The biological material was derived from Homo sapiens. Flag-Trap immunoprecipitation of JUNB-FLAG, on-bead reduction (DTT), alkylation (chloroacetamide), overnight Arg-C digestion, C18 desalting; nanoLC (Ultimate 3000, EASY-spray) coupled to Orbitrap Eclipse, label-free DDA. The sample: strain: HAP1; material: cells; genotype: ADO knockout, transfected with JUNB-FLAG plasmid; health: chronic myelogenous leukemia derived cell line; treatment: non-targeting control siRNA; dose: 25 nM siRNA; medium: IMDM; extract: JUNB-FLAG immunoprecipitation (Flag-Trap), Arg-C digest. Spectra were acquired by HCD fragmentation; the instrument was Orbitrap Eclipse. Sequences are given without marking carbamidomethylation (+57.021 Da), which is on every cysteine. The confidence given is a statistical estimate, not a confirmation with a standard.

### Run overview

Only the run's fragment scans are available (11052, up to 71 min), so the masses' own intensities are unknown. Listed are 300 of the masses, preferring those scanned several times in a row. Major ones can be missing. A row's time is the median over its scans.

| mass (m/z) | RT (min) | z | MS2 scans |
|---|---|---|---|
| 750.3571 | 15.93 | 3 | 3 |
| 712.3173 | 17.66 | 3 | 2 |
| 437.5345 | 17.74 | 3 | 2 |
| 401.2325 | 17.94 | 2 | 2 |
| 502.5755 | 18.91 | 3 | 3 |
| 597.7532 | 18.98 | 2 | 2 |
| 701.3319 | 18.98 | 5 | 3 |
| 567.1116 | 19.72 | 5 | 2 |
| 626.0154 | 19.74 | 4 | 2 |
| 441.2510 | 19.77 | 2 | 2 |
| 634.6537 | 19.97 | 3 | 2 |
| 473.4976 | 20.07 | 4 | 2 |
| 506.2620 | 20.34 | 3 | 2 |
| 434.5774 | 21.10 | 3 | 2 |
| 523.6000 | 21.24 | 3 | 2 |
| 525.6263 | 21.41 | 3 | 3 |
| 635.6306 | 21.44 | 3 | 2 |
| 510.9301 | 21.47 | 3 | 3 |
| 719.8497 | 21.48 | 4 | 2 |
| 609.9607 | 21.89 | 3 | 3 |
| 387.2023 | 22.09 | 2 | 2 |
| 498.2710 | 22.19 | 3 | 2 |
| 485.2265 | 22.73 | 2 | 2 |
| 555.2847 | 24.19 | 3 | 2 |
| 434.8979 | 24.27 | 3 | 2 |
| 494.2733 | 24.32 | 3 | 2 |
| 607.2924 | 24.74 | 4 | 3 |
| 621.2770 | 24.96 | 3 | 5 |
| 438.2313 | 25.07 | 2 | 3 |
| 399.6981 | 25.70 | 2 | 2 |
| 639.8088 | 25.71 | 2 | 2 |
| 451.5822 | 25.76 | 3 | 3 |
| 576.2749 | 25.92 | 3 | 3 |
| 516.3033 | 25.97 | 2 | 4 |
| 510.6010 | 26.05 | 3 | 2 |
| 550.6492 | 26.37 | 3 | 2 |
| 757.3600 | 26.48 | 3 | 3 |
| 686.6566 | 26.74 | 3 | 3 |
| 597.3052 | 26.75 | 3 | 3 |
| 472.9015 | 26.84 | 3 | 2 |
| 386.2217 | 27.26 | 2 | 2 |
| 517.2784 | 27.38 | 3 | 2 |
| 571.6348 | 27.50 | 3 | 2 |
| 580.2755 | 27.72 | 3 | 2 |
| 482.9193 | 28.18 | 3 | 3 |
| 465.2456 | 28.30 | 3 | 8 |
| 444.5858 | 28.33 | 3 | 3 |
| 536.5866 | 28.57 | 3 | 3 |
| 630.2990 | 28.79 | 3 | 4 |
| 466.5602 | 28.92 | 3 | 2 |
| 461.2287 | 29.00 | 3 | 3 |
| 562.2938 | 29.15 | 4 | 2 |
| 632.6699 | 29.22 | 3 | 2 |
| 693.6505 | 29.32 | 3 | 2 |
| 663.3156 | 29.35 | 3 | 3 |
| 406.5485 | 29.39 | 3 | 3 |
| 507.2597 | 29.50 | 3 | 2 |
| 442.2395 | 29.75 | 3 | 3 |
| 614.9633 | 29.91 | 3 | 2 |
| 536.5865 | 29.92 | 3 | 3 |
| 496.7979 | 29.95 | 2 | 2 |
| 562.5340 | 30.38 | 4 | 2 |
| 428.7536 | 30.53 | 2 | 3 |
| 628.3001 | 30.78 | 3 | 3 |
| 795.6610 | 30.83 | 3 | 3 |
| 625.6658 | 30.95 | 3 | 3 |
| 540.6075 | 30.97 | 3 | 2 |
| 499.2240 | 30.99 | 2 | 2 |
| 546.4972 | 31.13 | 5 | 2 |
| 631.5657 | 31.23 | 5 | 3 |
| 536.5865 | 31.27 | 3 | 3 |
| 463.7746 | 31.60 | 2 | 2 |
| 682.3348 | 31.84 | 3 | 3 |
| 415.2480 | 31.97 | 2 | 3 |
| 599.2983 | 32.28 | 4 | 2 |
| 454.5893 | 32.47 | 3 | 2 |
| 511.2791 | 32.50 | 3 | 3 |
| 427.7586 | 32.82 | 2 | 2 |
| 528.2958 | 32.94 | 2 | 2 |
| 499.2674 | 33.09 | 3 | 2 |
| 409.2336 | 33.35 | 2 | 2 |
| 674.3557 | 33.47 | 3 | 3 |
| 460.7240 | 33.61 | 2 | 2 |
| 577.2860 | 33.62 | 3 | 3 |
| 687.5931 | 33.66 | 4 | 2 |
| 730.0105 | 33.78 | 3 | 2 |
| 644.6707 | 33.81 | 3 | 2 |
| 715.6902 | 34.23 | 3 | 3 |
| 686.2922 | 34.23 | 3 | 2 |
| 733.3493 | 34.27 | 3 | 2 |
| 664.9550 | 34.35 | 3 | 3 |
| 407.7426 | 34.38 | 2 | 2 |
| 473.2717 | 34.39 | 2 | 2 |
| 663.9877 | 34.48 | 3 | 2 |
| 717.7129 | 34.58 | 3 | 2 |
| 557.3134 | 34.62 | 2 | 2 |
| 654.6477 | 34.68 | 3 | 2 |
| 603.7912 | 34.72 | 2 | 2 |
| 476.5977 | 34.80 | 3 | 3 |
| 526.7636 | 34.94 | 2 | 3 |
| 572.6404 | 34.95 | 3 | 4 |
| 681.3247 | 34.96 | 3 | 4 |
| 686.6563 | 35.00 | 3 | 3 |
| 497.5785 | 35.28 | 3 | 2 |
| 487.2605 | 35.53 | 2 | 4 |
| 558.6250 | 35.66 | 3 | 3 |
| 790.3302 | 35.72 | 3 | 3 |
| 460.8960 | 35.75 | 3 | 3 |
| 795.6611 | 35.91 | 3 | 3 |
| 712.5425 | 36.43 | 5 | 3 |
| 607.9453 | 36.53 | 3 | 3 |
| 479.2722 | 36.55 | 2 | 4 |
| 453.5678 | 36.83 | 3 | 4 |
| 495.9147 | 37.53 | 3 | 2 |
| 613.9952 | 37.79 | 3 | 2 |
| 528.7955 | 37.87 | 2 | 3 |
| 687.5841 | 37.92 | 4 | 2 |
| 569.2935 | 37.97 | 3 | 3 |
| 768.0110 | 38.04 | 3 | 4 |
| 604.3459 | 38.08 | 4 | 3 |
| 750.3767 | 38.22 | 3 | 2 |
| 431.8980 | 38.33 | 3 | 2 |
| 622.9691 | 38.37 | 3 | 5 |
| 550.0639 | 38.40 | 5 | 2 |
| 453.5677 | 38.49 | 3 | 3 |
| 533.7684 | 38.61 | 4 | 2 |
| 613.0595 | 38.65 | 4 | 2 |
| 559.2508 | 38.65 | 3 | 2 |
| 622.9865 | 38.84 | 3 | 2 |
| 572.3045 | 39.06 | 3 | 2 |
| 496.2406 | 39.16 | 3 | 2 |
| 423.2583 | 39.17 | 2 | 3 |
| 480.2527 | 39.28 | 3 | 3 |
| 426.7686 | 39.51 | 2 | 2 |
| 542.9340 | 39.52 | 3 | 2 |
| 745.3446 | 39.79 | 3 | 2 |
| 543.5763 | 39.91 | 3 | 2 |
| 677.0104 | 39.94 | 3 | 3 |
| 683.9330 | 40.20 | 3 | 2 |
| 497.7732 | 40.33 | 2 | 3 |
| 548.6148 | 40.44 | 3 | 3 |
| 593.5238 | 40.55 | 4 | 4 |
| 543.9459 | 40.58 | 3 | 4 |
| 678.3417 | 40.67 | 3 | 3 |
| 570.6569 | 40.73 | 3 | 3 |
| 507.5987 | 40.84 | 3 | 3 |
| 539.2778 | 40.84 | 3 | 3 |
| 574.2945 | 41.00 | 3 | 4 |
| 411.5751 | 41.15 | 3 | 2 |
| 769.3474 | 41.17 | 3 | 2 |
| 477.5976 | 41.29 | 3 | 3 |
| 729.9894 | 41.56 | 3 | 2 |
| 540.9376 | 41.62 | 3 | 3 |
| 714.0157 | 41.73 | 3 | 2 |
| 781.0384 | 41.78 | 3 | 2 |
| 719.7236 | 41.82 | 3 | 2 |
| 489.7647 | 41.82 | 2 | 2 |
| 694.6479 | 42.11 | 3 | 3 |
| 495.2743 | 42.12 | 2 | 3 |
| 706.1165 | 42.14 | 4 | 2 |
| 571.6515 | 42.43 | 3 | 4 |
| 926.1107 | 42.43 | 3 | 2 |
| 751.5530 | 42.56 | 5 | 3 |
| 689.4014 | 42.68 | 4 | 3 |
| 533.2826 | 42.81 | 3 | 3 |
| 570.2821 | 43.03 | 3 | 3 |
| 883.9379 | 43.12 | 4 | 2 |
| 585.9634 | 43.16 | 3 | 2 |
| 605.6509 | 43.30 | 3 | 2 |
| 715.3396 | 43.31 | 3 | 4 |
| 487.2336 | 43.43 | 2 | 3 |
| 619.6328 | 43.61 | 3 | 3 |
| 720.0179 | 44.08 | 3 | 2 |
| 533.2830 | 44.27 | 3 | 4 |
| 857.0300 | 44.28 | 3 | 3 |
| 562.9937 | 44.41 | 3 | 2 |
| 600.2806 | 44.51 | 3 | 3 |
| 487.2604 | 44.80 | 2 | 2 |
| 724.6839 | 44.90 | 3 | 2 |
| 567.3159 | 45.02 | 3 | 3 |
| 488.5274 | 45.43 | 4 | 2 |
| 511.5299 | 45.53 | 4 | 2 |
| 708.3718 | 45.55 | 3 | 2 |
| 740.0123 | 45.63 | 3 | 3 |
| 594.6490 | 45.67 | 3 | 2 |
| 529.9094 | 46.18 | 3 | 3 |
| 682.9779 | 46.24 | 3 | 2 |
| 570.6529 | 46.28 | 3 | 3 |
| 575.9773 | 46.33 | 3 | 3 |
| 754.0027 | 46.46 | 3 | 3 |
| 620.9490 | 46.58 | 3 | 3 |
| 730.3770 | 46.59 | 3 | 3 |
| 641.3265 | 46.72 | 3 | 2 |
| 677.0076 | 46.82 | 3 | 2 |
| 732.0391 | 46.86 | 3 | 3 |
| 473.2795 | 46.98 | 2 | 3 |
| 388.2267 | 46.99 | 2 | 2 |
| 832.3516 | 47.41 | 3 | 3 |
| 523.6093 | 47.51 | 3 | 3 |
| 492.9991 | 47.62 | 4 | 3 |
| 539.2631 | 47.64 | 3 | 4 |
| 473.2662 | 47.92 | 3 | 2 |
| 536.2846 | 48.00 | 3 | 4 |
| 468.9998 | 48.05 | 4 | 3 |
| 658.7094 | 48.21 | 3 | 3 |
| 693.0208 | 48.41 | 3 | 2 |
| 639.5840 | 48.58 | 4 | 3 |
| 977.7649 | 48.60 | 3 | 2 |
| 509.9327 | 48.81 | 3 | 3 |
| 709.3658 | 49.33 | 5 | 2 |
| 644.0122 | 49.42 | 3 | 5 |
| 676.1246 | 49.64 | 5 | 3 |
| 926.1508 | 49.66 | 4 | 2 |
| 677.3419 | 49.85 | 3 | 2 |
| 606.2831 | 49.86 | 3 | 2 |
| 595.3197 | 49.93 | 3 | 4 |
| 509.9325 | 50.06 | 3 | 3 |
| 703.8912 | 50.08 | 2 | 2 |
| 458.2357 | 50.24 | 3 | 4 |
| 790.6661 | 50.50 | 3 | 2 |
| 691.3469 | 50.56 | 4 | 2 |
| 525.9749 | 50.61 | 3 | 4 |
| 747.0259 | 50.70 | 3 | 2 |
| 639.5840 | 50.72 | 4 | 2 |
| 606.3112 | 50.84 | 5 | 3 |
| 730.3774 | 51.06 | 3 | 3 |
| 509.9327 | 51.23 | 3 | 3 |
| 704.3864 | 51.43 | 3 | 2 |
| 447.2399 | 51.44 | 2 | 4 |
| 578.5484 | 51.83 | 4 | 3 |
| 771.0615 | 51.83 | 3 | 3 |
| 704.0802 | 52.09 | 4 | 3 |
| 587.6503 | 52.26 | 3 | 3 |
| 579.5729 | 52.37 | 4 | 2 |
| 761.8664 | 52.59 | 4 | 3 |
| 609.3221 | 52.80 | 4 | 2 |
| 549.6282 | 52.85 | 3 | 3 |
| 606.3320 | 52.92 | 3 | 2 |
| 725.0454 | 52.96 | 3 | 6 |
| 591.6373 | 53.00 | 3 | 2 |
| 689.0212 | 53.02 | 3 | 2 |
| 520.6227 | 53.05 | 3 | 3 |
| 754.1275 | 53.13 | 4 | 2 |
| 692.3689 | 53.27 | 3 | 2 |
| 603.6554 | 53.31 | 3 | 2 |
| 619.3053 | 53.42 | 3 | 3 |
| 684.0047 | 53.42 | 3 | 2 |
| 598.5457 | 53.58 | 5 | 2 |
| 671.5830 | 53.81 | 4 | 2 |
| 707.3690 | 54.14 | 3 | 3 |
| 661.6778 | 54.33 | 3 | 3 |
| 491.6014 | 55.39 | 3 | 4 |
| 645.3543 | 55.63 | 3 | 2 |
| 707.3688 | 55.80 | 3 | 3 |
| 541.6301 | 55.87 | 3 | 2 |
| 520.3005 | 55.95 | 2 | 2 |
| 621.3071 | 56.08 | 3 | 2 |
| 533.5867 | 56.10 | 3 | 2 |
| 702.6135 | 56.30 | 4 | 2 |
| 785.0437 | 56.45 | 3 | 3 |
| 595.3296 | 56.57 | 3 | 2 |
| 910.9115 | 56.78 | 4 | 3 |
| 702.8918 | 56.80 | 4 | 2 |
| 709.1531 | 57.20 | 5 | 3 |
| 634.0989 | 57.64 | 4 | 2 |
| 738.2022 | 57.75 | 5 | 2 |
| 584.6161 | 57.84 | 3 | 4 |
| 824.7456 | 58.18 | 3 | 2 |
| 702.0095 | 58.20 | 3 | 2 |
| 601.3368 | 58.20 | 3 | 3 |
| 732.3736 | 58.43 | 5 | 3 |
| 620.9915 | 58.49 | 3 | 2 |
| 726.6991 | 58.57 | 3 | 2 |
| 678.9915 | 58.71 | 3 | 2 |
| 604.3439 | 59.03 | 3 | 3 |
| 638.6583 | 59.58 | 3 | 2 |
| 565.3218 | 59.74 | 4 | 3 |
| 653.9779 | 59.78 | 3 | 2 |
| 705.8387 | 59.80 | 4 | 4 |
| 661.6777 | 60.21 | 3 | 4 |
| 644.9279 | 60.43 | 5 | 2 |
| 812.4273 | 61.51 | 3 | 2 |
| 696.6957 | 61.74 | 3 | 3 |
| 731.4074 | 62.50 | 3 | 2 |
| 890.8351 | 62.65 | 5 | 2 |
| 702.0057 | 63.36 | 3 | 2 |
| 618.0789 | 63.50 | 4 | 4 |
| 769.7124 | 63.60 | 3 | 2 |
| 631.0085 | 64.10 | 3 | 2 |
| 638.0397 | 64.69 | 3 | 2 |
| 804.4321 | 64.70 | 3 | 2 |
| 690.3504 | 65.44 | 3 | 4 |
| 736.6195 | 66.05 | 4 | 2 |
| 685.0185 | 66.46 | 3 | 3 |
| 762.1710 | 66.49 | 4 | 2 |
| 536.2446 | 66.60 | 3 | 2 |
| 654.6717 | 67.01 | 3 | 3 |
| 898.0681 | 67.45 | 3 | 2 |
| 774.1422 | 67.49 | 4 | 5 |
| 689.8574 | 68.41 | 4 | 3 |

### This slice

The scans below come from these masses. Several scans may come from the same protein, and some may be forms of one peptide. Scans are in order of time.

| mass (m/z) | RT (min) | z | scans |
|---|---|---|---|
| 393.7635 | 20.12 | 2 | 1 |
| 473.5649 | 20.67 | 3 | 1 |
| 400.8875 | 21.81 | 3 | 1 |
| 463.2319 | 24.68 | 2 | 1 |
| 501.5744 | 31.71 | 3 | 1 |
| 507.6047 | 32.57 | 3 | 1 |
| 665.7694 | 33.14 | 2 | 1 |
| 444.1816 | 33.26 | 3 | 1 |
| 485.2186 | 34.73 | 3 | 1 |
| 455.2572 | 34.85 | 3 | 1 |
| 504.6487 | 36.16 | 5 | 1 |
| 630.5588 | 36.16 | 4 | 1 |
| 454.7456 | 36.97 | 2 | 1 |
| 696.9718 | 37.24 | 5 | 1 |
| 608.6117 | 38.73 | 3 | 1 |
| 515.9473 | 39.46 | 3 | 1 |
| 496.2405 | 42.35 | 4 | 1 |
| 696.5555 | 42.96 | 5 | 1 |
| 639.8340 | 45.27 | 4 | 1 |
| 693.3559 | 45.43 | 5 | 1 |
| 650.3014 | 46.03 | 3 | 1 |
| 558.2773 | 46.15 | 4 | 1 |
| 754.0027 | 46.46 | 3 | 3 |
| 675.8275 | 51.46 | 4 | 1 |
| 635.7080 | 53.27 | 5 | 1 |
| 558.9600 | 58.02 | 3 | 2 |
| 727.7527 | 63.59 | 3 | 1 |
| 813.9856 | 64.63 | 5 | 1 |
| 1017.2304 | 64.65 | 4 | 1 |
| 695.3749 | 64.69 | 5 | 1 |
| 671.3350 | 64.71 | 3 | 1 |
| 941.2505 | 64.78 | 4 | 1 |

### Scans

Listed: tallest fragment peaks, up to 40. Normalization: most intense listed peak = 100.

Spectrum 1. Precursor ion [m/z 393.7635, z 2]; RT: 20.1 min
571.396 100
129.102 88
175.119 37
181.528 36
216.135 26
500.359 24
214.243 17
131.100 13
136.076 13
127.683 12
Leading candidate: SKAVLLR (prob. 0.95)
Protein: Myotubularin-related protein 5 (SBF1, O95248)
Matched peaks:
* 175.119 = y1
* 500.359 = y4
* 571.396 = y5
* 216.135 = b2

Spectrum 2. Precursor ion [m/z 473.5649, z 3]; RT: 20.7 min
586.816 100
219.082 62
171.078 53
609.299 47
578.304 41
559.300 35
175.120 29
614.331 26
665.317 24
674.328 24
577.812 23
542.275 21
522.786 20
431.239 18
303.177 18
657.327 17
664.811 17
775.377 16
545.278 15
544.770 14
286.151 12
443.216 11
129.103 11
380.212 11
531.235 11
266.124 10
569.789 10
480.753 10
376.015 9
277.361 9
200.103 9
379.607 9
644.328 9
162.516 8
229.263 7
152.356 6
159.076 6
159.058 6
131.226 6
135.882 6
Leading candidate: DMQRLTDQQQR (prob. 0.99)
Protein: Calmodulin-regulated spectrin-associated protein 3 (CAMSAP3, Q9P1Y5)
Matched peaks:
* 175.120 = y1
* 303.177 = y2
* 431.239 = y3
* 559.300 = y4
* 674.328 = y5
* 775.377 = y6
* 522.786 = y8^2
* 586.816 = y9^2
* 531.235 = b4
* 266.124 = b4^2
* 644.328 = b5
* 286.151 = y2-17
* 542.275 = y4-17
* 577.812 = y9-18^2
* 578.304 = y9-17^2
* 219.082 = a2

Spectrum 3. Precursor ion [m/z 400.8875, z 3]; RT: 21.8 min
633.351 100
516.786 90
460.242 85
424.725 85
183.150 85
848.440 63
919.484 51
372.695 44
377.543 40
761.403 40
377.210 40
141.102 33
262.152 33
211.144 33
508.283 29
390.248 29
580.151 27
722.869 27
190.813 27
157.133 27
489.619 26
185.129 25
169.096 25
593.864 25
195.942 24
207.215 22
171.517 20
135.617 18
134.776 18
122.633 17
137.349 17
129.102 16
Leading candidate: APLASQGWKSR (prob. 0.99)
Protein: Probable ATP-dependent RNA helicase DDX28 (DDX28, Q9NUL7)
Matched peaks:
* 262.152 = y2
* 390.248 = y3
* 633.351 = y5
* 761.403 = y6
* 848.440 = y7
* 424.725 = y7^2
* 919.484 = y8
* 460.242 = y8^2
* 516.786 = y9^2
* 377.210 = y10^3
* 169.096 = b2
* 372.695 = y6-17^2
* 141.102 = a2
* 157.133 = internal LA-28
* 183.150 = internal PL-28
* 185.129 = internal LA
* 211.144 = internal PL
* 377.543 = y10^3+i

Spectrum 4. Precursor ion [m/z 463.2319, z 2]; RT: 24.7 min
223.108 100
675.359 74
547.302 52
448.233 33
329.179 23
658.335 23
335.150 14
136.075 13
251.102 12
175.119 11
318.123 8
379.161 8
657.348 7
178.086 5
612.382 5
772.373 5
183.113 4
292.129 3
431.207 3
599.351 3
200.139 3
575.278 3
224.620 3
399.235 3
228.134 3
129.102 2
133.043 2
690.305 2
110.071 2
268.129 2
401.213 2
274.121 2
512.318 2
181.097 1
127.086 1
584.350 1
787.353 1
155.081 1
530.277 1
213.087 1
Leading candidate: SYQVICR (prob. 0.99)
Protein: Tissue-type plasminogen activator (PLAT, P00750)
Matched peaks:
* 175.119 = y1
* 335.150 = y2
* 448.233 = y3
* 547.302 = y4
* 675.359 = y5
* 251.102 = b2
* 379.161 = b3
* 318.123 = y2-17
* 431.207 = y3-17
* 530.277 = y4-17
* 658.335 = y5-17
* 223.108 = a2
* 200.139 = internal QV-28
* 228.134 = internal QV
* 274.121 = internal IC
* 292.129 = internal YQ
* 133.043 = imm. C(cam)
* 136.075 = imm. Y

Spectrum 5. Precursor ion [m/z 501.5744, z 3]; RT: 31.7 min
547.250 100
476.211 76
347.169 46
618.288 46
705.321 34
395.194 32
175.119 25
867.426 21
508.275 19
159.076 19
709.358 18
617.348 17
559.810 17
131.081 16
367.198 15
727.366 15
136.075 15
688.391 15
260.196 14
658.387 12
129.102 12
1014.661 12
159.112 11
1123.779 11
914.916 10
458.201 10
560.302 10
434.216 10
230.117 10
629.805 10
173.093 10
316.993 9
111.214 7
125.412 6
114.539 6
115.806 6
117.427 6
Leading candidate: QPSVISDASAAEGDR (prob. 0.99)
Protein: Kazrin (KAZN, Q674X7)
Matched peaks:
* 175.119 = y1
* 347.169 = y3
* 476.211 = y4
* 547.250 = y5
* 618.288 = y6
* 705.321 = y7
* 727.366 = b7
* 458.201 = y4-18
* 395.194 = b4-17
* 508.275 = b5-17
* 709.358 = b7-18
* 867.426 = b9-18
* 131.081 = internal AS-28
* 159.076 = internal AS
* 230.117 = internal ASA

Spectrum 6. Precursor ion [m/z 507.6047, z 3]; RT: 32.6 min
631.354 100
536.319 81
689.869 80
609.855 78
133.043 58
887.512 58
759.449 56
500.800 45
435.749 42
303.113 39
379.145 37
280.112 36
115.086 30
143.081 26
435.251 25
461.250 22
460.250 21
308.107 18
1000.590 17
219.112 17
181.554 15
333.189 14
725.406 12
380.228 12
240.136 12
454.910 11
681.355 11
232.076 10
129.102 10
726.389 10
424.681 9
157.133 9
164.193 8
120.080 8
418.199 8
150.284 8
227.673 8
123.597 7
Leading candidate: AACFAIQKGLQASR (prob. 0.99)
Protein: Serine palmitoyltransferase 1 (SPTLC1, O15269)
Matched peaks:
* 333.189 = y3
* 461.250 = y4
* 631.354 = y6
* 759.449 = y7
* 380.228 = y7^2
* 887.512 = y8
* 1000.590 = y9
* 500.800 = y9^2
* 536.319 = y10^2
* 609.855 = y11^2
* 689.869 = y12^2
* 460.250 = y12^3
* 143.081 = b2
* 303.113 = b3
* 435.251 = y8-18^2
* 435.749 = y8-17^2
* 681.355 = y12-17^2
* 115.086 = a2
* 219.112 = internal FA
* 232.076 = internal AC
* 280.112 = internal CF-28
* 308.107 = internal CF
* 379.145 = internal ACF
* 120.080 = imm. F
* 133.043 = imm. C(cam)

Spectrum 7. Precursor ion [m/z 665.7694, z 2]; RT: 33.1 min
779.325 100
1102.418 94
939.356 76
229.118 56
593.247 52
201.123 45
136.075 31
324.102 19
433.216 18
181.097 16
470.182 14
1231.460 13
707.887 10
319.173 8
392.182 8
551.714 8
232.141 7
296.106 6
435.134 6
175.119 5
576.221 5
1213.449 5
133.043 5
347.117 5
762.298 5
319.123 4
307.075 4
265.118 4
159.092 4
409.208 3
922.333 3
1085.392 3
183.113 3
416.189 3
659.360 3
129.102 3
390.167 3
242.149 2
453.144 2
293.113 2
Leading candidate: VEYCWCNSGR (prob. 0.99)
Protein: Tissue-type plasminogen activator (PLAT, P00750)
Matched peaks:
* 175.119 = y1
* 232.141 = y2
* 319.173 = y3
* 433.216 = y4
* 593.247 = y5
* 779.325 = y6
* 390.167 = y6^2
* 939.356 = y7
* 470.182 = y7^2
* 1102.418 = y8
* 551.714 = y8^2
* 1231.460 = y9
* 229.118 = b2
* 392.182 = b3
* 416.189 = y4-17
* 576.221 = y5-17
* 762.298 = y6-17
* 922.333 = y7-17
* 1085.392 = y8-17
* 1213.449 = y9-18
* 201.123 = a2
* 265.118 = internal EY-28
* 293.113 = internal EY
* 296.106 = internal YC-28
* 319.123 = internal CW-28
* 324.102 = internal YC
* 347.117 = internal CW
* 435.134 = internal EYC-18
* 453.144 = internal EYC
* 133.043 = imm. C(cam)
* 136.075 = imm. Y
* 159.092 = imm. W

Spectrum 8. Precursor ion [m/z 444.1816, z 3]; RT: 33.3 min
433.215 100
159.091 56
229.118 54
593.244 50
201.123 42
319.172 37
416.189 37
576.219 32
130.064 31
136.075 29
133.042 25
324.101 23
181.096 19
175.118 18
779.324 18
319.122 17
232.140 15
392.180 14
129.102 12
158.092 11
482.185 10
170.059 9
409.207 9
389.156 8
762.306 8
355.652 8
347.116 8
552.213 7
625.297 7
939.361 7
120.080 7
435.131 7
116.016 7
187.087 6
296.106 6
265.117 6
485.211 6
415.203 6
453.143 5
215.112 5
The same neutral mass as scan 7, in a different charge state and at about the same time. Shared peaks include scan 7's b3, y1, y2, y3, y4, y5, y6 and y7.
Leading candidate: VEYCWCNSGR (prob. 0.99)
Protein: Tissue-type plasminogen activator (PLAT, P00750)
Matched peaks:
* 175.118 = y1
* 232.140 = y2
* 319.172 = y3
* 433.215 = y4
* 593.244 = y5
* 779.324 = y6
* 939.361 = y7
* 229.118 = b2
* 392.180 = b3
* 552.213 = b4
* 158.092 = y1-17
* 215.112 = y2-17
* 415.203 = y4-18
* 416.189 = y4-17
* 576.219 = y5-17
* 201.123 = a2
* 296.106 = internal YC-28
* 319.122 = internal CW-28
* 324.101 = internal YC
* 347.116 = internal CW
* 435.131 = internal EYC-18
* 453.143 = internal EYC
* 133.042 = imm. C(cam)
* 136.075 = imm. Y
* 159.091 = imm. W

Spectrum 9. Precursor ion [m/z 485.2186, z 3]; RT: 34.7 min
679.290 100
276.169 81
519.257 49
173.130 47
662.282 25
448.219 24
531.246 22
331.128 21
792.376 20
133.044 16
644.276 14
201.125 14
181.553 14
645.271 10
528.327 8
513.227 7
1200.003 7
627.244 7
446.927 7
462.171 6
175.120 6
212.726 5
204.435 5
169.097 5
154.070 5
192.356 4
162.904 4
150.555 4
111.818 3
Leading candidate: TVTDNMLCAGDTR (prob. 0.99)
Protein: Tissue-type plasminogen activator (PLAT, P00750)
Matched peaks:
* 175.120 = y1
* 276.169 = y2
* 448.219 = y4
* 519.257 = y5
* 679.290 = y6
* 792.376 = y7
* 201.125 = b2
* 531.246 = b5
* 662.282 = b6
* 644.276 = b6-18
* 173.130 = a2
* 331.128 = internal TDN
* 462.171 = internal TDNM
* 133.044 = imm. C(cam)

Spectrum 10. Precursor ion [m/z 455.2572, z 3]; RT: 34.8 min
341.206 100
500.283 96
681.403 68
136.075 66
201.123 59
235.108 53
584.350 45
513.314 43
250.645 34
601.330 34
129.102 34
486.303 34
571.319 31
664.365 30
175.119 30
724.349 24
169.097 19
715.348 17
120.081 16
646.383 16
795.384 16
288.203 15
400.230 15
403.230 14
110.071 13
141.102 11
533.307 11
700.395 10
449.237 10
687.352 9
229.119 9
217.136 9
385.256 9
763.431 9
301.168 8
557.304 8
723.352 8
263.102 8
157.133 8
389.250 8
Leading candidate: SKTALYVTPLDR (prob. 0.90)
Protein: CGG triplet repeat-binding protein 1 (CGGBP1, Q9UFW8)
Matched peaks:
* 175.119 = y1
* 403.230 = y3
* 500.283 = y4
* 250.645 = y4^2
* 601.330 = y5
* 301.168 = y5^2
* 700.395 = y6
* 664.365 = b6
* 763.431 = b7
* 449.237 = internal TALY
* 136.075 = imm. Y

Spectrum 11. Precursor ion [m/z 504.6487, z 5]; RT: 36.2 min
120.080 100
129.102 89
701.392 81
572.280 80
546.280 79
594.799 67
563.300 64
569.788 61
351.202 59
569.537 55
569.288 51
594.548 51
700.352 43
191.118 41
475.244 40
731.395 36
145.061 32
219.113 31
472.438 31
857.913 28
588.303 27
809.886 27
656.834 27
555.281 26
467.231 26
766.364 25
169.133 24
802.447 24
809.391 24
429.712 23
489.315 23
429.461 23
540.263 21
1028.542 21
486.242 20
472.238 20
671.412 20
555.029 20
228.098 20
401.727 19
Leading candidate: GSTGSLKSSPSMSHMEALGKAWNR (prob. 0.90)
Protein: Calmodulin-regulated spectrin-associated protein 3 (CAMSAP3, Q9P1Y5)
Matched peaks:
* 475.244 = y3
* 546.280 = y4
* 731.395 = y6
* 588.303 = y10^2
* 656.834 = y11^2
* 700.352 = y12^2
* 467.231 = y12^3
* 809.391 = y14^2
* 857.913 = y15^2
* 572.280 = y15^3
* 145.061 = b2
* 228.098 = b3-18
* 486.242 = b11-18^2
* 809.886 = y14^2+i
Apparently also in the isolation window: FASASIKIAPPETPDSKVR, charge 4, m/z 504.28; its peaks: b2 219.113, y4 489.315, y6 701.392, y7 802.447, y9 1028.542

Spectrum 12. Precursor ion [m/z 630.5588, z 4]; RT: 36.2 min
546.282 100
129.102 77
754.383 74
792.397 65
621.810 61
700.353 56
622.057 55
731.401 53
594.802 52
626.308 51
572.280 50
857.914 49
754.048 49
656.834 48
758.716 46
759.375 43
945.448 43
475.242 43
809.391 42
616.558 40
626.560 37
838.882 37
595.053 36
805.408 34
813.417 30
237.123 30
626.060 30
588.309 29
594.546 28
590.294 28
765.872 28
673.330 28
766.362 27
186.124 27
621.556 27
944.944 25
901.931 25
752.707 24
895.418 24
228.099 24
The same neutral mass as scan 11, at another charge and at about the same time. Shared peaks include that scan's y4, y6, y10^2, y11^2, y12^2, y14^2, y15^2 and y15^3.
Leading candidate: GSTGSLKSSPSMSHMEALGKAWNR (prob. 0.99)
Protein: Calmodulin-regulated spectrin-associated protein 3 (CAMSAP3, Q9P1Y5)
Matched peaks:
* 475.242 = y3
* 546.282 = y4
* 731.401 = y6
* 588.309 = y10^2
* 656.834 = y11^2
* 700.353 = y12^2
* 765.872 = y13^2
* 809.391 = y14^2
* 857.914 = y15^2
* 572.280 = y15^3
* 944.944 = y17^2
* 758.716 = y21^3
* 792.397 = y22^3
* 594.546 = y22^4
* 805.408 = b9
* 228.099 = b3-18
* 626.060 = precursor-18^4
* 626.308 = precursor-17^4
* 186.124 = internal GK
* 594.802 = y22^4+i
* 595.053 = y22^4+2i
* 626.560 = precursor-17^4+i
* 945.448 = y17^2+i

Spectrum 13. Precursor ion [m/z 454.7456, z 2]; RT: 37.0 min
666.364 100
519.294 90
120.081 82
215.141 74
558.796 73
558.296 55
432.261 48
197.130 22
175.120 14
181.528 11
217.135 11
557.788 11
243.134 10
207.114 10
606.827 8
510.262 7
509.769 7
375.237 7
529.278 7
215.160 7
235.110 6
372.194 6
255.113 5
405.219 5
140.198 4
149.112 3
Leading candidate: EIFSGSLR (prob. 0.99)
Protein: Very large A-kinase anchor protein (CRYBG3, Q68DQ2)
Matched peaks:
* 175.120 = y1
* 375.237 = y3
* 432.261 = y4
* 519.294 = y5
* 666.364 = y6
* 243.134 = b2
* 372.194 = b3-18
* 215.141 = a2
* 207.114 = internal FS-28
* 235.110 = internal FS
* 405.219 = internal IFSG
* 120.081 = imm. F

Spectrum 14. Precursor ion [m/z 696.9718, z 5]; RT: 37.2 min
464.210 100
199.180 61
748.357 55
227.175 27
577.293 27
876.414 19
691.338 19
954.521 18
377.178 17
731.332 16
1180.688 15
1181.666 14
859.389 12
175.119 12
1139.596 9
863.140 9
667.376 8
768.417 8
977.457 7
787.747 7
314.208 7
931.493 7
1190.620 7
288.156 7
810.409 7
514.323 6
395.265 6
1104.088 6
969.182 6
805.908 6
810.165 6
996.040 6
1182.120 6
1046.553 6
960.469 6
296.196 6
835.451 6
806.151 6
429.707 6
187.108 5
Leading candidate: IISVTPVKNIDPVKNKEINSDQATQGNISSDR (prob. 0.90)
Protein: Sister chromatid cohesion protein PDS5 homolog A (PDS5A, Q29RF7)
Matched peaks:
* 175.119 = y1
* 377.178 = y3
* 464.210 = y4
* 577.293 = y5
* 691.338 = y6
* 748.357 = y7
* 876.414 = y8
* 977.457 = y9
* 227.175 = b2
* 314.208 = b3
* 514.323 = b5
* 1180.688 = b11
* 835.451 = b23^3
* 731.332 = y7-17
* 859.389 = y8-17
* 429.707 = y8-18^2
* 296.196 = b3-18
* 395.265 = b4-18
* 199.180 = a2
* 187.108 = internal SV
* 288.156 = internal SVT
* 667.376 = internal PVKNID

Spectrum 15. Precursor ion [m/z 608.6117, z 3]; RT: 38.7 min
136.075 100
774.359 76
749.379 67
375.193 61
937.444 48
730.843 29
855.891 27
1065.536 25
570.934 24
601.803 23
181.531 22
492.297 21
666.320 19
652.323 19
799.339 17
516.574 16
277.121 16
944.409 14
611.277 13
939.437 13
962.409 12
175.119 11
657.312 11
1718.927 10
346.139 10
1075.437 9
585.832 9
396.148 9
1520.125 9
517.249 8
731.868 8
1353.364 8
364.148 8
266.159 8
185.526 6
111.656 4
Leading candidate: (ac)-AYSEEHKGMPCGFIR (prob. 0.99)
Protein: TNF receptor-associated factor 5 (TRAF5, O00463)
Matched peaks:
* 175.119 = y1
* 492.297 = y4
* 652.323 = y5
* 749.379 = y6
* 375.193 = y6^2
* 937.444 = y8
* 1065.536 = y9
* 601.803 = y10^2
* 666.320 = y11^2
* 730.843 = y12^2
* 774.359 = y13^2
* 516.574 = y13^3
* 855.891 = y14^2
* 570.934 = y14^3
* 277.121 = b2
* 364.148 = b3
* 944.409 = b8
* 1075.437 = b9
* 657.312 = y11-18^2
* 346.139 = b3-18
* 266.159 = internal HK
* 136.075 = imm. Y

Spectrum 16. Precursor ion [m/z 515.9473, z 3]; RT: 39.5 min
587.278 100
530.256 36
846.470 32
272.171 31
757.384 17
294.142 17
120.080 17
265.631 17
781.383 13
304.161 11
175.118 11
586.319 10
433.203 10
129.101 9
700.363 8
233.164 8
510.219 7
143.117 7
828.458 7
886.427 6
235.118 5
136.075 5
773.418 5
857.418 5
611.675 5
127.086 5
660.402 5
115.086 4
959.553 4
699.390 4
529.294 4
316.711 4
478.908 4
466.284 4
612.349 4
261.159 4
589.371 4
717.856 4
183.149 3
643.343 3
Leading candidate: FLKSIAEGIGPEER (prob. 0.99)
Protein: Gem-associated protein 4 (GEMIN4, P57678)
Matched peaks:
* 175.118 = y1
* 304.161 = y2
* 433.203 = y3
* 530.256 = y4
* 265.631 = y4^2
* 587.278 = y5
* 294.142 = y5^2
* 700.363 = y6
* 757.384 = y7
* 886.427 = y8
* 643.343 = y12^2
* 261.159 = b2
* 589.371 = b5
* 660.402 = b6
* 846.470 = b8
* 959.553 = b9
* 828.458 = b8-18
* 233.164 = a2
* 773.418 = precursor^2
* 120.080 = imm. F

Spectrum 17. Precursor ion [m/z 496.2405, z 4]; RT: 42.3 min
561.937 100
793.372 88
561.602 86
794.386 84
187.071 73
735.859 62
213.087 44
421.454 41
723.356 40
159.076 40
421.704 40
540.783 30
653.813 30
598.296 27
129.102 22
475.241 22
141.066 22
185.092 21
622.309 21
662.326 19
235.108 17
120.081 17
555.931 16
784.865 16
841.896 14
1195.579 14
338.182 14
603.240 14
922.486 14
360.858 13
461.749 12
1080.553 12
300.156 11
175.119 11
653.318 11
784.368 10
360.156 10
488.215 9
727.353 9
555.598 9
Leading candidate: GELPDFQDGTKATFHYR (prob. 0.99)
Protein: AH receptor-interacting protein (AIP, O00170)
Matched peaks:
* 175.119 = y1
* 338.182 = y2
* 475.241 = y3
* 622.309 = y4
* 723.356 = y5
* 922.486 = y7
* 461.749 = y7^2
* 1080.553 = y9
* 540.783 = y9^2
* 360.858 = y9^3
* 1195.579 = y10
* 598.296 = y10^2
* 662.326 = y11^2
* 735.859 = y12^2
* 793.372 = y13^2
* 841.896 = y14^2
* 561.602 = y14^3
* 421.454 = y14^4
* 187.071 = b2
* 300.156 = b3
* 653.318 = y11-18^2
* 653.813 = y11-17^2
* 727.353 = y12-17^2
* 784.368 = y13-18^2
* 784.865 = y13-17^2
* 159.076 = a2
* 185.092 = internal PD-28
* 213.087 = internal PD
* 360.156 = internal PDF
* 488.215 = internal PDFQ
* 603.240 = internal PDFQD
* 120.081 = imm. F
* 421.704 = y14^4+i
* 561.937 = y14^3+i

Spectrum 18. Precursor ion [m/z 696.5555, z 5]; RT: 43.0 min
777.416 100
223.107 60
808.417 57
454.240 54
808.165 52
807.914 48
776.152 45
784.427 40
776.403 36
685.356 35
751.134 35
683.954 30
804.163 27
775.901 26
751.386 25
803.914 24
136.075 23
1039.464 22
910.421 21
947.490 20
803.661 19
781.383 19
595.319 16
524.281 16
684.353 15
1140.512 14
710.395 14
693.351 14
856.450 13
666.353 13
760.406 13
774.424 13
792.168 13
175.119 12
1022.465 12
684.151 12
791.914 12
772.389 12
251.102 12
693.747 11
Leading candidate: SYQVICRDEKTQM(ox)IYQQHQSWLRPVLR (prob. 0.60)
Protein: Tissue-type plasminogen activator (PLAT, P00750), if the peptide is right
Matched peaks:
* 175.119 = y1
* 710.395 = y11^2
* 774.424 = y12^2
* 251.102 = b2
* 1022.465 = b8
* 223.107 = a2
* 136.075 = imm. Y

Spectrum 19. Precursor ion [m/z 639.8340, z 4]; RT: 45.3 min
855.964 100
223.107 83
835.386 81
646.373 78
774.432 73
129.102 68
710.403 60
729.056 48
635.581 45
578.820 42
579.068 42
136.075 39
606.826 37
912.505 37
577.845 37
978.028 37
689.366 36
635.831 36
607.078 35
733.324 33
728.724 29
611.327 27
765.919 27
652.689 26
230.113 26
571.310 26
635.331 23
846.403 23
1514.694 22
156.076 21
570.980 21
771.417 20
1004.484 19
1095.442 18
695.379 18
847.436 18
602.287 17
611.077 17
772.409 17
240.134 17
Leading candidate: DEKTQMIYQQHQSWLRPVLR (prob. 0.90)
Protein: Tissue-type plasminogen activator (PLAT, P00750)
Matched peaks:
* 577.845 = y9^2
* 646.373 = y10^2
* 710.403 = y11^2
* 774.432 = y12^2
* 855.964 = y13^2
* 570.980 = y13^3
* 912.505 = y14^2
* 978.028 = y15^2
* 728.724 = y17^3
* 771.417 = y18^3
* 578.820 = y18^4
* 611.077 = y19^4
* 733.324 = b6
* 846.403 = b7
* 765.919 = y12-17^2
* 635.331 = precursor-18^4
* 635.581 = precursor-17^4
* 230.113 = internal TQ
* 136.075 = imm. Y
* 571.310 = y13^3+i
* 579.068 = y18^4+i
* 611.327 = y19^4+i
* 635.831 = precursor-17^4+i
* 729.056 = y17^3+i

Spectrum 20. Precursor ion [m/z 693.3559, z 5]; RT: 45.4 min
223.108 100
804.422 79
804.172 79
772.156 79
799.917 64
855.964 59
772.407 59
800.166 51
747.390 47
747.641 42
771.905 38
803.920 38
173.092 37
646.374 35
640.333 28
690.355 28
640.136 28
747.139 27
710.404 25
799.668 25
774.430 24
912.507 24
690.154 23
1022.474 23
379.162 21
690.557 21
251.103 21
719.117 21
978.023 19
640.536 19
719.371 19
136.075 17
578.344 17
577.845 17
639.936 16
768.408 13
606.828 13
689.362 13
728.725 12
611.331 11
Relative to scan 19, this peptide measures about 906.44 Da heavier. Shared peaks include that scan's y9^2, y10^2, y11^2, y12^2, y13^2, y14^2, y15^2 and y17^3.
Leading candidate: SYQVICRDEKTQMIYQQHQSWLRPVLR (prob. 0.90)
Protein: Tissue-type plasminogen activator (PLAT, P00750)
Matched peaks:
* 577.845 = y9^2
* 646.374 = y10^2
* 710.404 = y11^2
* 774.430 = y12^2
* 855.964 = y13^2
* 912.507 = y14^2
* 978.023 = y15^2
* 728.725 = y17^3
* 251.103 = b2
* 379.162 = b3
* 1022.474 = b8
* 223.108 = a2
* 136.075 = imm. Y
* 578.344 = y9^2+i

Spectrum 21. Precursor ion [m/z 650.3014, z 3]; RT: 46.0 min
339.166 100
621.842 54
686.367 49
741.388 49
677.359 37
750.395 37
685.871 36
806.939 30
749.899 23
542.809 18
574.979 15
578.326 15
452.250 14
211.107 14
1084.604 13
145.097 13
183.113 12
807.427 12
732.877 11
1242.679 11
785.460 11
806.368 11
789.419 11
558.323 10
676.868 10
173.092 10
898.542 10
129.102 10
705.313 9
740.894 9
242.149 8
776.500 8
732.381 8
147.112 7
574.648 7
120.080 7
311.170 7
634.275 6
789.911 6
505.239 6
Leading candidate: STSTLYSQFQTAESENR (prob. 0.90)
Protein: Myotubularin-related protein 5 (SBF1, O95248)
Matched peaks:
* 505.239 = y4
* 634.275 = y5
* 705.313 = y6
* 806.368 = y7
* 120.080 = imm. F

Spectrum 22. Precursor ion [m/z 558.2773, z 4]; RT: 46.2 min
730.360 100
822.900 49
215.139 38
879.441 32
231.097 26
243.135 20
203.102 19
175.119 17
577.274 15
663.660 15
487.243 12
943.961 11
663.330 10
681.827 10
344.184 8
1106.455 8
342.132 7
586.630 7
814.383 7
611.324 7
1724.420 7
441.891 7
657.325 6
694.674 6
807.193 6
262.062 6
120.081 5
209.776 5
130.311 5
Leading candidate: LETELGQPAERWKDTWDR (prob. 0.90)
Protein: Myotubularin-related protein 5 (SBF1, O95248)
Matched peaks:
* 175.119 = y1
* 577.274 = y4
* 681.827 = y10^2
* 730.360 = y11^2
* 487.243 = y11^3
* 822.900 = y13^2
* 879.441 = y14^2
* 586.630 = y14^3
* 943.961 = y15^2
* 663.330 = y16^3
* 243.135 = b2
* 344.184 = b3
* 814.383 = y13-17^2
* 215.139 = a2
* 203.102 = internal ET-28
* 231.097 = internal ET
* 663.660 = y16^3+i

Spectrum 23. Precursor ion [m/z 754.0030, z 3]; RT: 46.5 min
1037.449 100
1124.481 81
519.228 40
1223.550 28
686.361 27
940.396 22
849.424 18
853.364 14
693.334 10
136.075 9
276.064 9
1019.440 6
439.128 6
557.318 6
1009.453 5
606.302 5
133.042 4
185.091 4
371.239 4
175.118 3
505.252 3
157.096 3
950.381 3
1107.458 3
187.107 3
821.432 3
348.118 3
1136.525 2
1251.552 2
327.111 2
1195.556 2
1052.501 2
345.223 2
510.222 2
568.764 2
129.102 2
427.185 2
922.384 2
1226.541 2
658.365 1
Leading candidate: RLTWEYCDVPSCSTCGLR (prob. 0.99)
Protein: Tissue-type plasminogen activator (PLAT, P00750)
Matched peaks:
* 175.118 = y1
* 345.223 = y3
* 505.252 = y4
* 606.302 = y5
* 693.334 = y6
* 853.364 = y7
* 427.185 = y7^2
* 940.396 = y8
* 1037.449 = y9
* 519.228 = y9^2
* 1136.525 = y10
* 568.764 = y10^2
* 1251.552 = y11
* 371.239 = b3
* 557.318 = b4
* 686.361 = b5
* 849.424 = b6
* 1009.453 = b7
* 1124.481 = b8
* 1223.550 = b9
* 922.384 = y8-18
* 1019.440 = y9-18
* 510.222 = y9-18^2
* 1107.458 = b8-17
* 658.365 = a5
* 821.432 = a6
* 1195.556 = a9
* 157.096 = internal PS-28
* 185.091 = internal PS
* 276.064 = internal CD
* 439.128 = internal YCD
* 133.042 = imm. C(cam)
* 136.075 = imm. Y

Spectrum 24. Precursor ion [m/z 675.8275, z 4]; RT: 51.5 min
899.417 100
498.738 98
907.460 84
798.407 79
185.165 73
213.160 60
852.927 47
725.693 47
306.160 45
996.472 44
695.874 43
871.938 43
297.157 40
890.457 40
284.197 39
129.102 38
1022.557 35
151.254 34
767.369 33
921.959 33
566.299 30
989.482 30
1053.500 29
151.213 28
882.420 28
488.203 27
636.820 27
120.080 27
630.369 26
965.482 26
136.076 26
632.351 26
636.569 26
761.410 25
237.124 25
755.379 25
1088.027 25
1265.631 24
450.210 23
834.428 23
Leading candidate: VRFNLMEKMLQPCGPPADKPEEN (prob. 0.90)
Protein: Splicing factor 3B subunit 5 (SF3B5, Q9BWJ5)
Matched peaks:
* 488.203 = y4
* 899.417 = y8
* 450.210 = y8^2
* 996.472 = y9
* 498.738 = y9^2
* 1053.500 = y10
* 630.369 = b5
* 761.410 = b6
* 890.457 = b7
* 695.874 = b11^2
* 852.927 = b14^2
* 767.369 = y14-18^2
* 120.080 = b2-17^2
* 566.299 = b9-18^2

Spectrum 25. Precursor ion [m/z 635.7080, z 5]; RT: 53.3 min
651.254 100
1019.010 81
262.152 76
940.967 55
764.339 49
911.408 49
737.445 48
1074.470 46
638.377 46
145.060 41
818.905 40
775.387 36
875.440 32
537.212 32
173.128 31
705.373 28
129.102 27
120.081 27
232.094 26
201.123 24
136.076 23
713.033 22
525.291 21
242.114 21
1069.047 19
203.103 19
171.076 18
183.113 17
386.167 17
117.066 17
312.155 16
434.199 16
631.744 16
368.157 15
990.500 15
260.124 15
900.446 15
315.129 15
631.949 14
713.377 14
Leading candidate: VTEFGGELHEDGGKLFCTSCNVVLNHVR (prob. 0.60)
Protein: CGG triplet repeat-binding protein 1 (CGGBP1, Q9UFW8), if the peptide is right
Matched peaks:
* 525.291 = y4
* 638.377 = y5
* 737.445 = y6
* 201.123 = b2
* 183.113 = b2-18
* 312.155 = b3-18
* 173.128 = a2
* 120.081 = imm. F

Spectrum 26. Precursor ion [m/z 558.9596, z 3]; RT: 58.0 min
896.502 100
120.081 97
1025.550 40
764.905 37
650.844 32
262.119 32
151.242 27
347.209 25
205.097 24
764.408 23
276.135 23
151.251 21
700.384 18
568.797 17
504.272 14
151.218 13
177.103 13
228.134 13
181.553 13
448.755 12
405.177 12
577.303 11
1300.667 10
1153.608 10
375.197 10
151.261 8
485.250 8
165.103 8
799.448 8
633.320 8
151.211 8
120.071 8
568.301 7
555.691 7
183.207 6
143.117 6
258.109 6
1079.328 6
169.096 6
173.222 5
Leading candidate: FGGIFQEPVSKYFR (prob. 0.99)
Protein: Very large A-kinase anchor protein (CRYBG3, Q68DQ2)
Matched peaks:
* 485.250 = y3
* 700.384 = y5
* 799.448 = y6
* 896.502 = y7
* 448.755 = y7^2
* 1025.550 = y8
* 1153.608 = y9
* 577.303 = y9^2
* 1300.667 = y10
* 650.844 = y10^2
* 764.408 = y13^2
* 205.097 = b2
* 262.119 = b3
* 375.197 = b4
* 504.272 = y8-18^2
* 568.301 = y9-18^2
* 568.797 = y9-17^2
* 177.103 = a2
* 347.209 = a4
* 228.134 = internal GGI
* 258.109 = internal QE
* 276.135 = internal FQ
* 405.177 = internal FQE
* 120.081 = imm. F
* 764.905 = y13^2+i

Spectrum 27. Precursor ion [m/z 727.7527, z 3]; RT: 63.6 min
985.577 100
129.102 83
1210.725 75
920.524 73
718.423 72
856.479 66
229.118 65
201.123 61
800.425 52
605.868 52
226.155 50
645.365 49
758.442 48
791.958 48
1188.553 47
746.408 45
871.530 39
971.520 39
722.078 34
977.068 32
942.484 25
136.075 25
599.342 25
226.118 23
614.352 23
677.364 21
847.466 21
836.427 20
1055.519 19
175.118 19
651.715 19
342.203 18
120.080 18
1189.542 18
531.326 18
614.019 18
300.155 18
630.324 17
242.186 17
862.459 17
Leading candidate: DLLKEFPQPKNLLNSVIGR (prob. 0.99)
Protein: ATP-dependent RNA helicase DHX30 (DHX30, Q7L2E3)
Matched peaks:
* 175.118 = y1
* 531.326 = y5
* 645.365 = y6
* 871.530 = y8
* 985.577 = y9
* 1210.725 = y11
* 605.868 = y11^2
* 718.423 = y13^2
* 791.958 = y14^2
* 856.479 = y15^2
* 920.524 = y16^2
* 614.019 = y16^3
* 977.068 = y17^2
* 651.715 = y17^3
* 229.118 = b2
* 342.203 = b3
* 599.342 = b5
* 746.408 = b6
* 971.520 = b8
* 847.466 = y15-18^2
* 201.123 = a2
* 722.078 = precursor-17^3
* 226.118 = internal PQ
* 226.155 = internal PK
* 242.186 = internal LK
* 120.080 = imm. F
* 614.352 = y16^3+i

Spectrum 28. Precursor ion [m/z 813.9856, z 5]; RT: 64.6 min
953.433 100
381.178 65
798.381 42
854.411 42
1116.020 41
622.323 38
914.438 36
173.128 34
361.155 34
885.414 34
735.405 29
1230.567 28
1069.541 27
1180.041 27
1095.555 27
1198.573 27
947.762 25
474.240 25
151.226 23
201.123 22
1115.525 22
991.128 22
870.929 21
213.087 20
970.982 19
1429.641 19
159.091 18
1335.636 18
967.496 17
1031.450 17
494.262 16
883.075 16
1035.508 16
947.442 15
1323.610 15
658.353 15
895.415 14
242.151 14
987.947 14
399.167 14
Leading candidate: TVCLPPADLQLPDWTECELSGYGKHEALSPFYSER (prob. 0.99)
Protein: Tissue-type plasminogen activator (PLAT, P00750)
Matched peaks:
* 798.381 = y6
* 885.414 = y7
* 1069.541 = y9
* 1198.573 = y10
* 1335.636 = y11
* 870.929 = y15^2
* 914.438 = y16^2
* 970.982 = y17^2
* 1035.508 = y18^2
* 1115.525 = y19^2
* 1180.041 = y20^2
* 1230.567 = y21^2
* 1323.610 = y22^2
* 1429.641 = y24^2
* 953.433 = y24^3
* 991.128 = y25^3
* 201.123 = b2
* 361.155 = b3
* 474.240 = b4
* 854.411 = b8
* 967.496 = b9
* 1095.555 = b10
* 173.128 = a2
* 213.087 = internal PD
* 242.151 = internal LQ
* 381.178 = internal PPAD
* 399.167 = internal PDW
* 494.262 = internal PPADL
* 622.323 = internal PPADLQ
* 159.091 = imm. W
* 1116.020 = y19^2+i

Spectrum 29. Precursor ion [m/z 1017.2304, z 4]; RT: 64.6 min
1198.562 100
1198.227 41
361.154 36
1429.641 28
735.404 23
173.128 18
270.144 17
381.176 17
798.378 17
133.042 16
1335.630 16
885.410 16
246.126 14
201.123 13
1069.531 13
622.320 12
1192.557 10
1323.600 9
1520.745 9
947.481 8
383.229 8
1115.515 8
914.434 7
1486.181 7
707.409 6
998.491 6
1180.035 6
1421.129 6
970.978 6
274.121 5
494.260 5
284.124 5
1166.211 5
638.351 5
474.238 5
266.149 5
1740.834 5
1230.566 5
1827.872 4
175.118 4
The same neutral mass as scan 28, at another charge and at about the same time. The peaks in common include scan 28's y11, y16^2, y17^2, y19^2, y20^2, y21^2, y22^2 and y24^2.
Leading candidate: TVCLPPADLQLPDWTECELSGYGKHEALSPFYSER (prob. 0.99)
Protein: Tissue-type plasminogen activator (PLAT, P00750)
Matched peaks:
* 175.118 = y1
* 798.378 = y6
* 885.410 = y7
* 998.491 = y8
* 1069.531 = y9
* 1335.630 = y11
* 1520.745 = y13
* 1740.834 = y15
* 1827.872 = y16
* 914.434 = y16^2
* 970.978 = y17^2
* 1115.515 = y19^2
* 1180.035 = y20^2
* 1230.566 = y21^2
* 1323.600 = y22^2
* 1429.641 = y24^2
* 1486.181 = y25^2
* 1198.227 = y31^3
* 201.123 = b2
* 361.154 = b3
* 474.238 = b4
* 1421.129 = y24-17^2
* 173.128 = a2
* 246.126 = internal CL-28
* 266.149 = internal PPA
* 274.121 = internal CL
* 284.124 = internal PAD
* 381.176 = internal PPAD
* 494.260 = internal PPADL
* 622.320 = internal PPADLQ
* 638.351 = internal PADLQL
* 133.042 = imm. C(cam)
* 1198.562 = y31^3+i

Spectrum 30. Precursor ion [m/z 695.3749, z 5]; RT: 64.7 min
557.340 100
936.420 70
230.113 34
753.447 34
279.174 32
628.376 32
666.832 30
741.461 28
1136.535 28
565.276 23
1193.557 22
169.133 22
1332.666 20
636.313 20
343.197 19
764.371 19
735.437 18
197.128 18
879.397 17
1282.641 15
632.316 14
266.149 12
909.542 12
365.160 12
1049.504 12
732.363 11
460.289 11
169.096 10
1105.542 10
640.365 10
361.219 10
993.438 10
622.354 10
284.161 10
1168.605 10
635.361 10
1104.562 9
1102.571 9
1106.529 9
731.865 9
Leading candidate: GKAHAAVWNAQEAQADFAKVLELDPALAPVVSR (prob. 0.90)
Protein: AH receptor-interacting protein (AIP, O00170)
Matched peaks:
* 361.219 = y3
* 460.289 = y4
* 557.340 = y5
* 279.174 = y5^2
* 628.376 = y6
* 741.461 = y7
* 909.542 = y9
* 635.361 = b7
* 632.316 = b12^2
* 731.865 = b14^2
* 1168.605 = b22^2
* 1282.641 = b24^2
* 169.096 = b2-17
* 732.363 = b14^2+i

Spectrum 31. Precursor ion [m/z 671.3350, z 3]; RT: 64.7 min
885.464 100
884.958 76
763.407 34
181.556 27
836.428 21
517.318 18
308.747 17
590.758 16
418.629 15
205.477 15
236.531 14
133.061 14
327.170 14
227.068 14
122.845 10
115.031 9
Leading candidate: DQPFTILYRDMDVVSGR (prob. 0.60)
Protein: Fibulin-5 (FBLN5, Q9UBX5), if the peptide is right
Matched peaks:
* 517.318 = y5
* 836.428 = y14^2
* 884.958 = y15^2
* 227.068 = b2-17
* 885.464 = y15^2+i

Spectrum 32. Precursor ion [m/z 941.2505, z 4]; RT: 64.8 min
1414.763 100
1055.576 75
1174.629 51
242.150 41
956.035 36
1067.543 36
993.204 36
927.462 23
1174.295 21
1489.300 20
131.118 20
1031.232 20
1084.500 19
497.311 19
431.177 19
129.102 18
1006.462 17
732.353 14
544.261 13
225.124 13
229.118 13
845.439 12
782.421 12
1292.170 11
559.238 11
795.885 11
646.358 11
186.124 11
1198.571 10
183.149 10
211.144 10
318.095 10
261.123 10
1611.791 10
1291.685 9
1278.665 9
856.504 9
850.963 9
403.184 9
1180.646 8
Leading candidate: LQSDDILPLGKDSGPLSDPITGKPYVPLLEAEEVR (prob. 0.90)
Protein: ATP-dependent RNA helicase DHX30 (DHX30, Q7L2E3)
Matched peaks:
* 732.353 = y6
* 845.439 = y7
* 1055.576 = y9
* 1414.763 = y12
* 850.963 = y15^2
* 956.035 = y17^2
* 1291.685 = y24^2
* 1489.300 = y28^2
* 993.204 = y28^3
* 1174.295 = y33^3
* 242.150 = b2
* 559.238 = b5
* 1174.629 = b23^2
* 225.124 = b2-17
* 1278.665 = b12-17
* 183.149 = internal LP-28
* 186.124 = internal GK
* 211.144 = internal LP
* 229.118 = internal DI
* 261.123 = internal PY
* 318.095 = internal SDD
* 431.177 = internal SDDI
* 497.311 = internal PITGK

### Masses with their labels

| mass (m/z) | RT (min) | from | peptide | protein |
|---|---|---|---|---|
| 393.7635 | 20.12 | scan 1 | SKAVLLR | SBF1 |
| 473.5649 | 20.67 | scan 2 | DMQRLTDQQQR | CAMSAP3 |
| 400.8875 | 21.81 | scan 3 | APLASQGWKSR | DDX28 |
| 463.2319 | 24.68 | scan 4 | SYQVICR | PLAT |
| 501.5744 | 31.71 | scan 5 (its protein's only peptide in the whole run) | QPSVISDASAAEGDR | KAZN (rests on one peptide) |
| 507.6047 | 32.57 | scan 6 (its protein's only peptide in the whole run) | AACFAIQKGLQASR | SPTLC1 (rests on one peptide) |
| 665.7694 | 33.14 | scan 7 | VEYCWCNSGR | PLAT |
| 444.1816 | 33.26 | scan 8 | VEYCWCNSGR | PLAT |
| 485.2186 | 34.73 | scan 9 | TVTDNMLCAGDTR | PLAT |
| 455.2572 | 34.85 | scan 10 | SKTALYVTPLDR | CGGBP1 |
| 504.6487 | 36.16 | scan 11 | GSTGSLKSSPSMSHMEALGKAWNR | CAMSAP3 |
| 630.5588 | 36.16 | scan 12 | GSTGSLKSSPSMSHMEALGKAWNR | CAMSAP3 |
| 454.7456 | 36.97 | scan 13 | EIFSGSLR | CRYBG3 |
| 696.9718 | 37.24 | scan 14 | IISVTPVKNIDPVKNKEINSDQATQGNISSDR | PDS5A |
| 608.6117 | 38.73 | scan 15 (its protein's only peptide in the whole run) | (ac)-AYSEEHKGMPCGFIR | TRAF5 (rests on one peptide) |
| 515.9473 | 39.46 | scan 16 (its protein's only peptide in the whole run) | FLKSIAEGIGPEER | GEMIN4 (rests on one peptide) |
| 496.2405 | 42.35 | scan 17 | GELPDFQDGTKATFHYR | AIP |
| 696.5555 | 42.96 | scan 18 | SYQVICRDEKTQM(ox)IYQQHQSWLRPVLR (uncertain) | PLAT, if the peptide is right |
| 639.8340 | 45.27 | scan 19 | DEKTQMIYQQHQSWLRPVLR | PLAT |
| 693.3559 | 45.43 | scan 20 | SYQVICRDEKTQMIYQQHQSWLRPVLR | PLAT |
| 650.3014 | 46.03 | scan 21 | STSTLYSQFQTAESENR | SBF1 |
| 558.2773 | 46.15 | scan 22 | LETELGQPAERWKDTWDR | SBF1 |
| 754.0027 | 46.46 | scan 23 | RLTWEYCDVPSCSTCGLR | PLAT |
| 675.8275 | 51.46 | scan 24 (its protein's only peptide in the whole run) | VRFNLMEKMLQPCGPPADKPEEN | SF3B5 (rests on one peptide) |
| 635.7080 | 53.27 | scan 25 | VTEFGGELHEDGGKLFCTSCNVVLNHVR (uncertain) | CGGBP1, if the peptide is right |
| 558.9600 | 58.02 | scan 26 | FGGIFQEPVSKYFR | CRYBG3 |
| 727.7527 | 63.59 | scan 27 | DLLKEFPQPKNLLNSVIGR | DHX30 |
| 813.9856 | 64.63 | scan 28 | TVCLPPADLQLPDWTECELSGYGKHEALSPFYSER | PLAT |
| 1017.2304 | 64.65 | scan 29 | TVCLPPADLQLPDWTECELSGYGKHEALSPFYSER | PLAT |
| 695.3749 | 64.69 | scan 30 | GKAHAAVWNAQEAQADFAKVLELDPALAPVVSR | AIP |
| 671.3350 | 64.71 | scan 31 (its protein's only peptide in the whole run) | DQPFTILYRDMDVVSGR (uncertain) | FBLN5, if the peptide is right (rests on one peptide) |
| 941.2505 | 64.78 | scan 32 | LQSDDILPLGKDSGPLSDPITGKPYVPLLEAEEVR | DHX30 |

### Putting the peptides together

- Scans 1, 21 and 22: 3 peptides of Myotubularin-related protein 5 (SBF1, O95248). These scans cover residues 1203-1209, 1661-1678 and 1747-1763 of its 1868 residues.
- Scans 2, 11 and 12: 2 peptides of Calmodulin-regulated spectrin-associated protein 3 (CAMSAP3, Q9P1Y5). These scans cover residues 372-395 and 716-726 of its 1249 residues.
- Scans 4, 7, 8, 9, 19, 20, 23, 28 and 29: 7 peptides of Tissue-type plasminogen activator (PLAT, P00750). These scans cover residues 36-62, 66-75, 285-302, 428-462 and 485-497 of its 562 residues. Scan 18 may belong here too.
- Scans 13 and 26: 2 peptides of Very large A-kinase anchor protein (CRYBG3, Q68DQ2). These scans cover residues 172-179 and 2255-2268 of its 2970 residues.
- Scans 17 and 30: 2 peptides of AH receptor-interacting protein (AIP, O00170). These scans cover residues 23-39 and 272-304 of its 330 residues.
- Scans 27 and 32: 2 peptides of ATP-dependent RNA helicase DHX30 (DHX30, Q7L2E3). These scans cover residues 45-63 and 378-412 of its 1194 residues.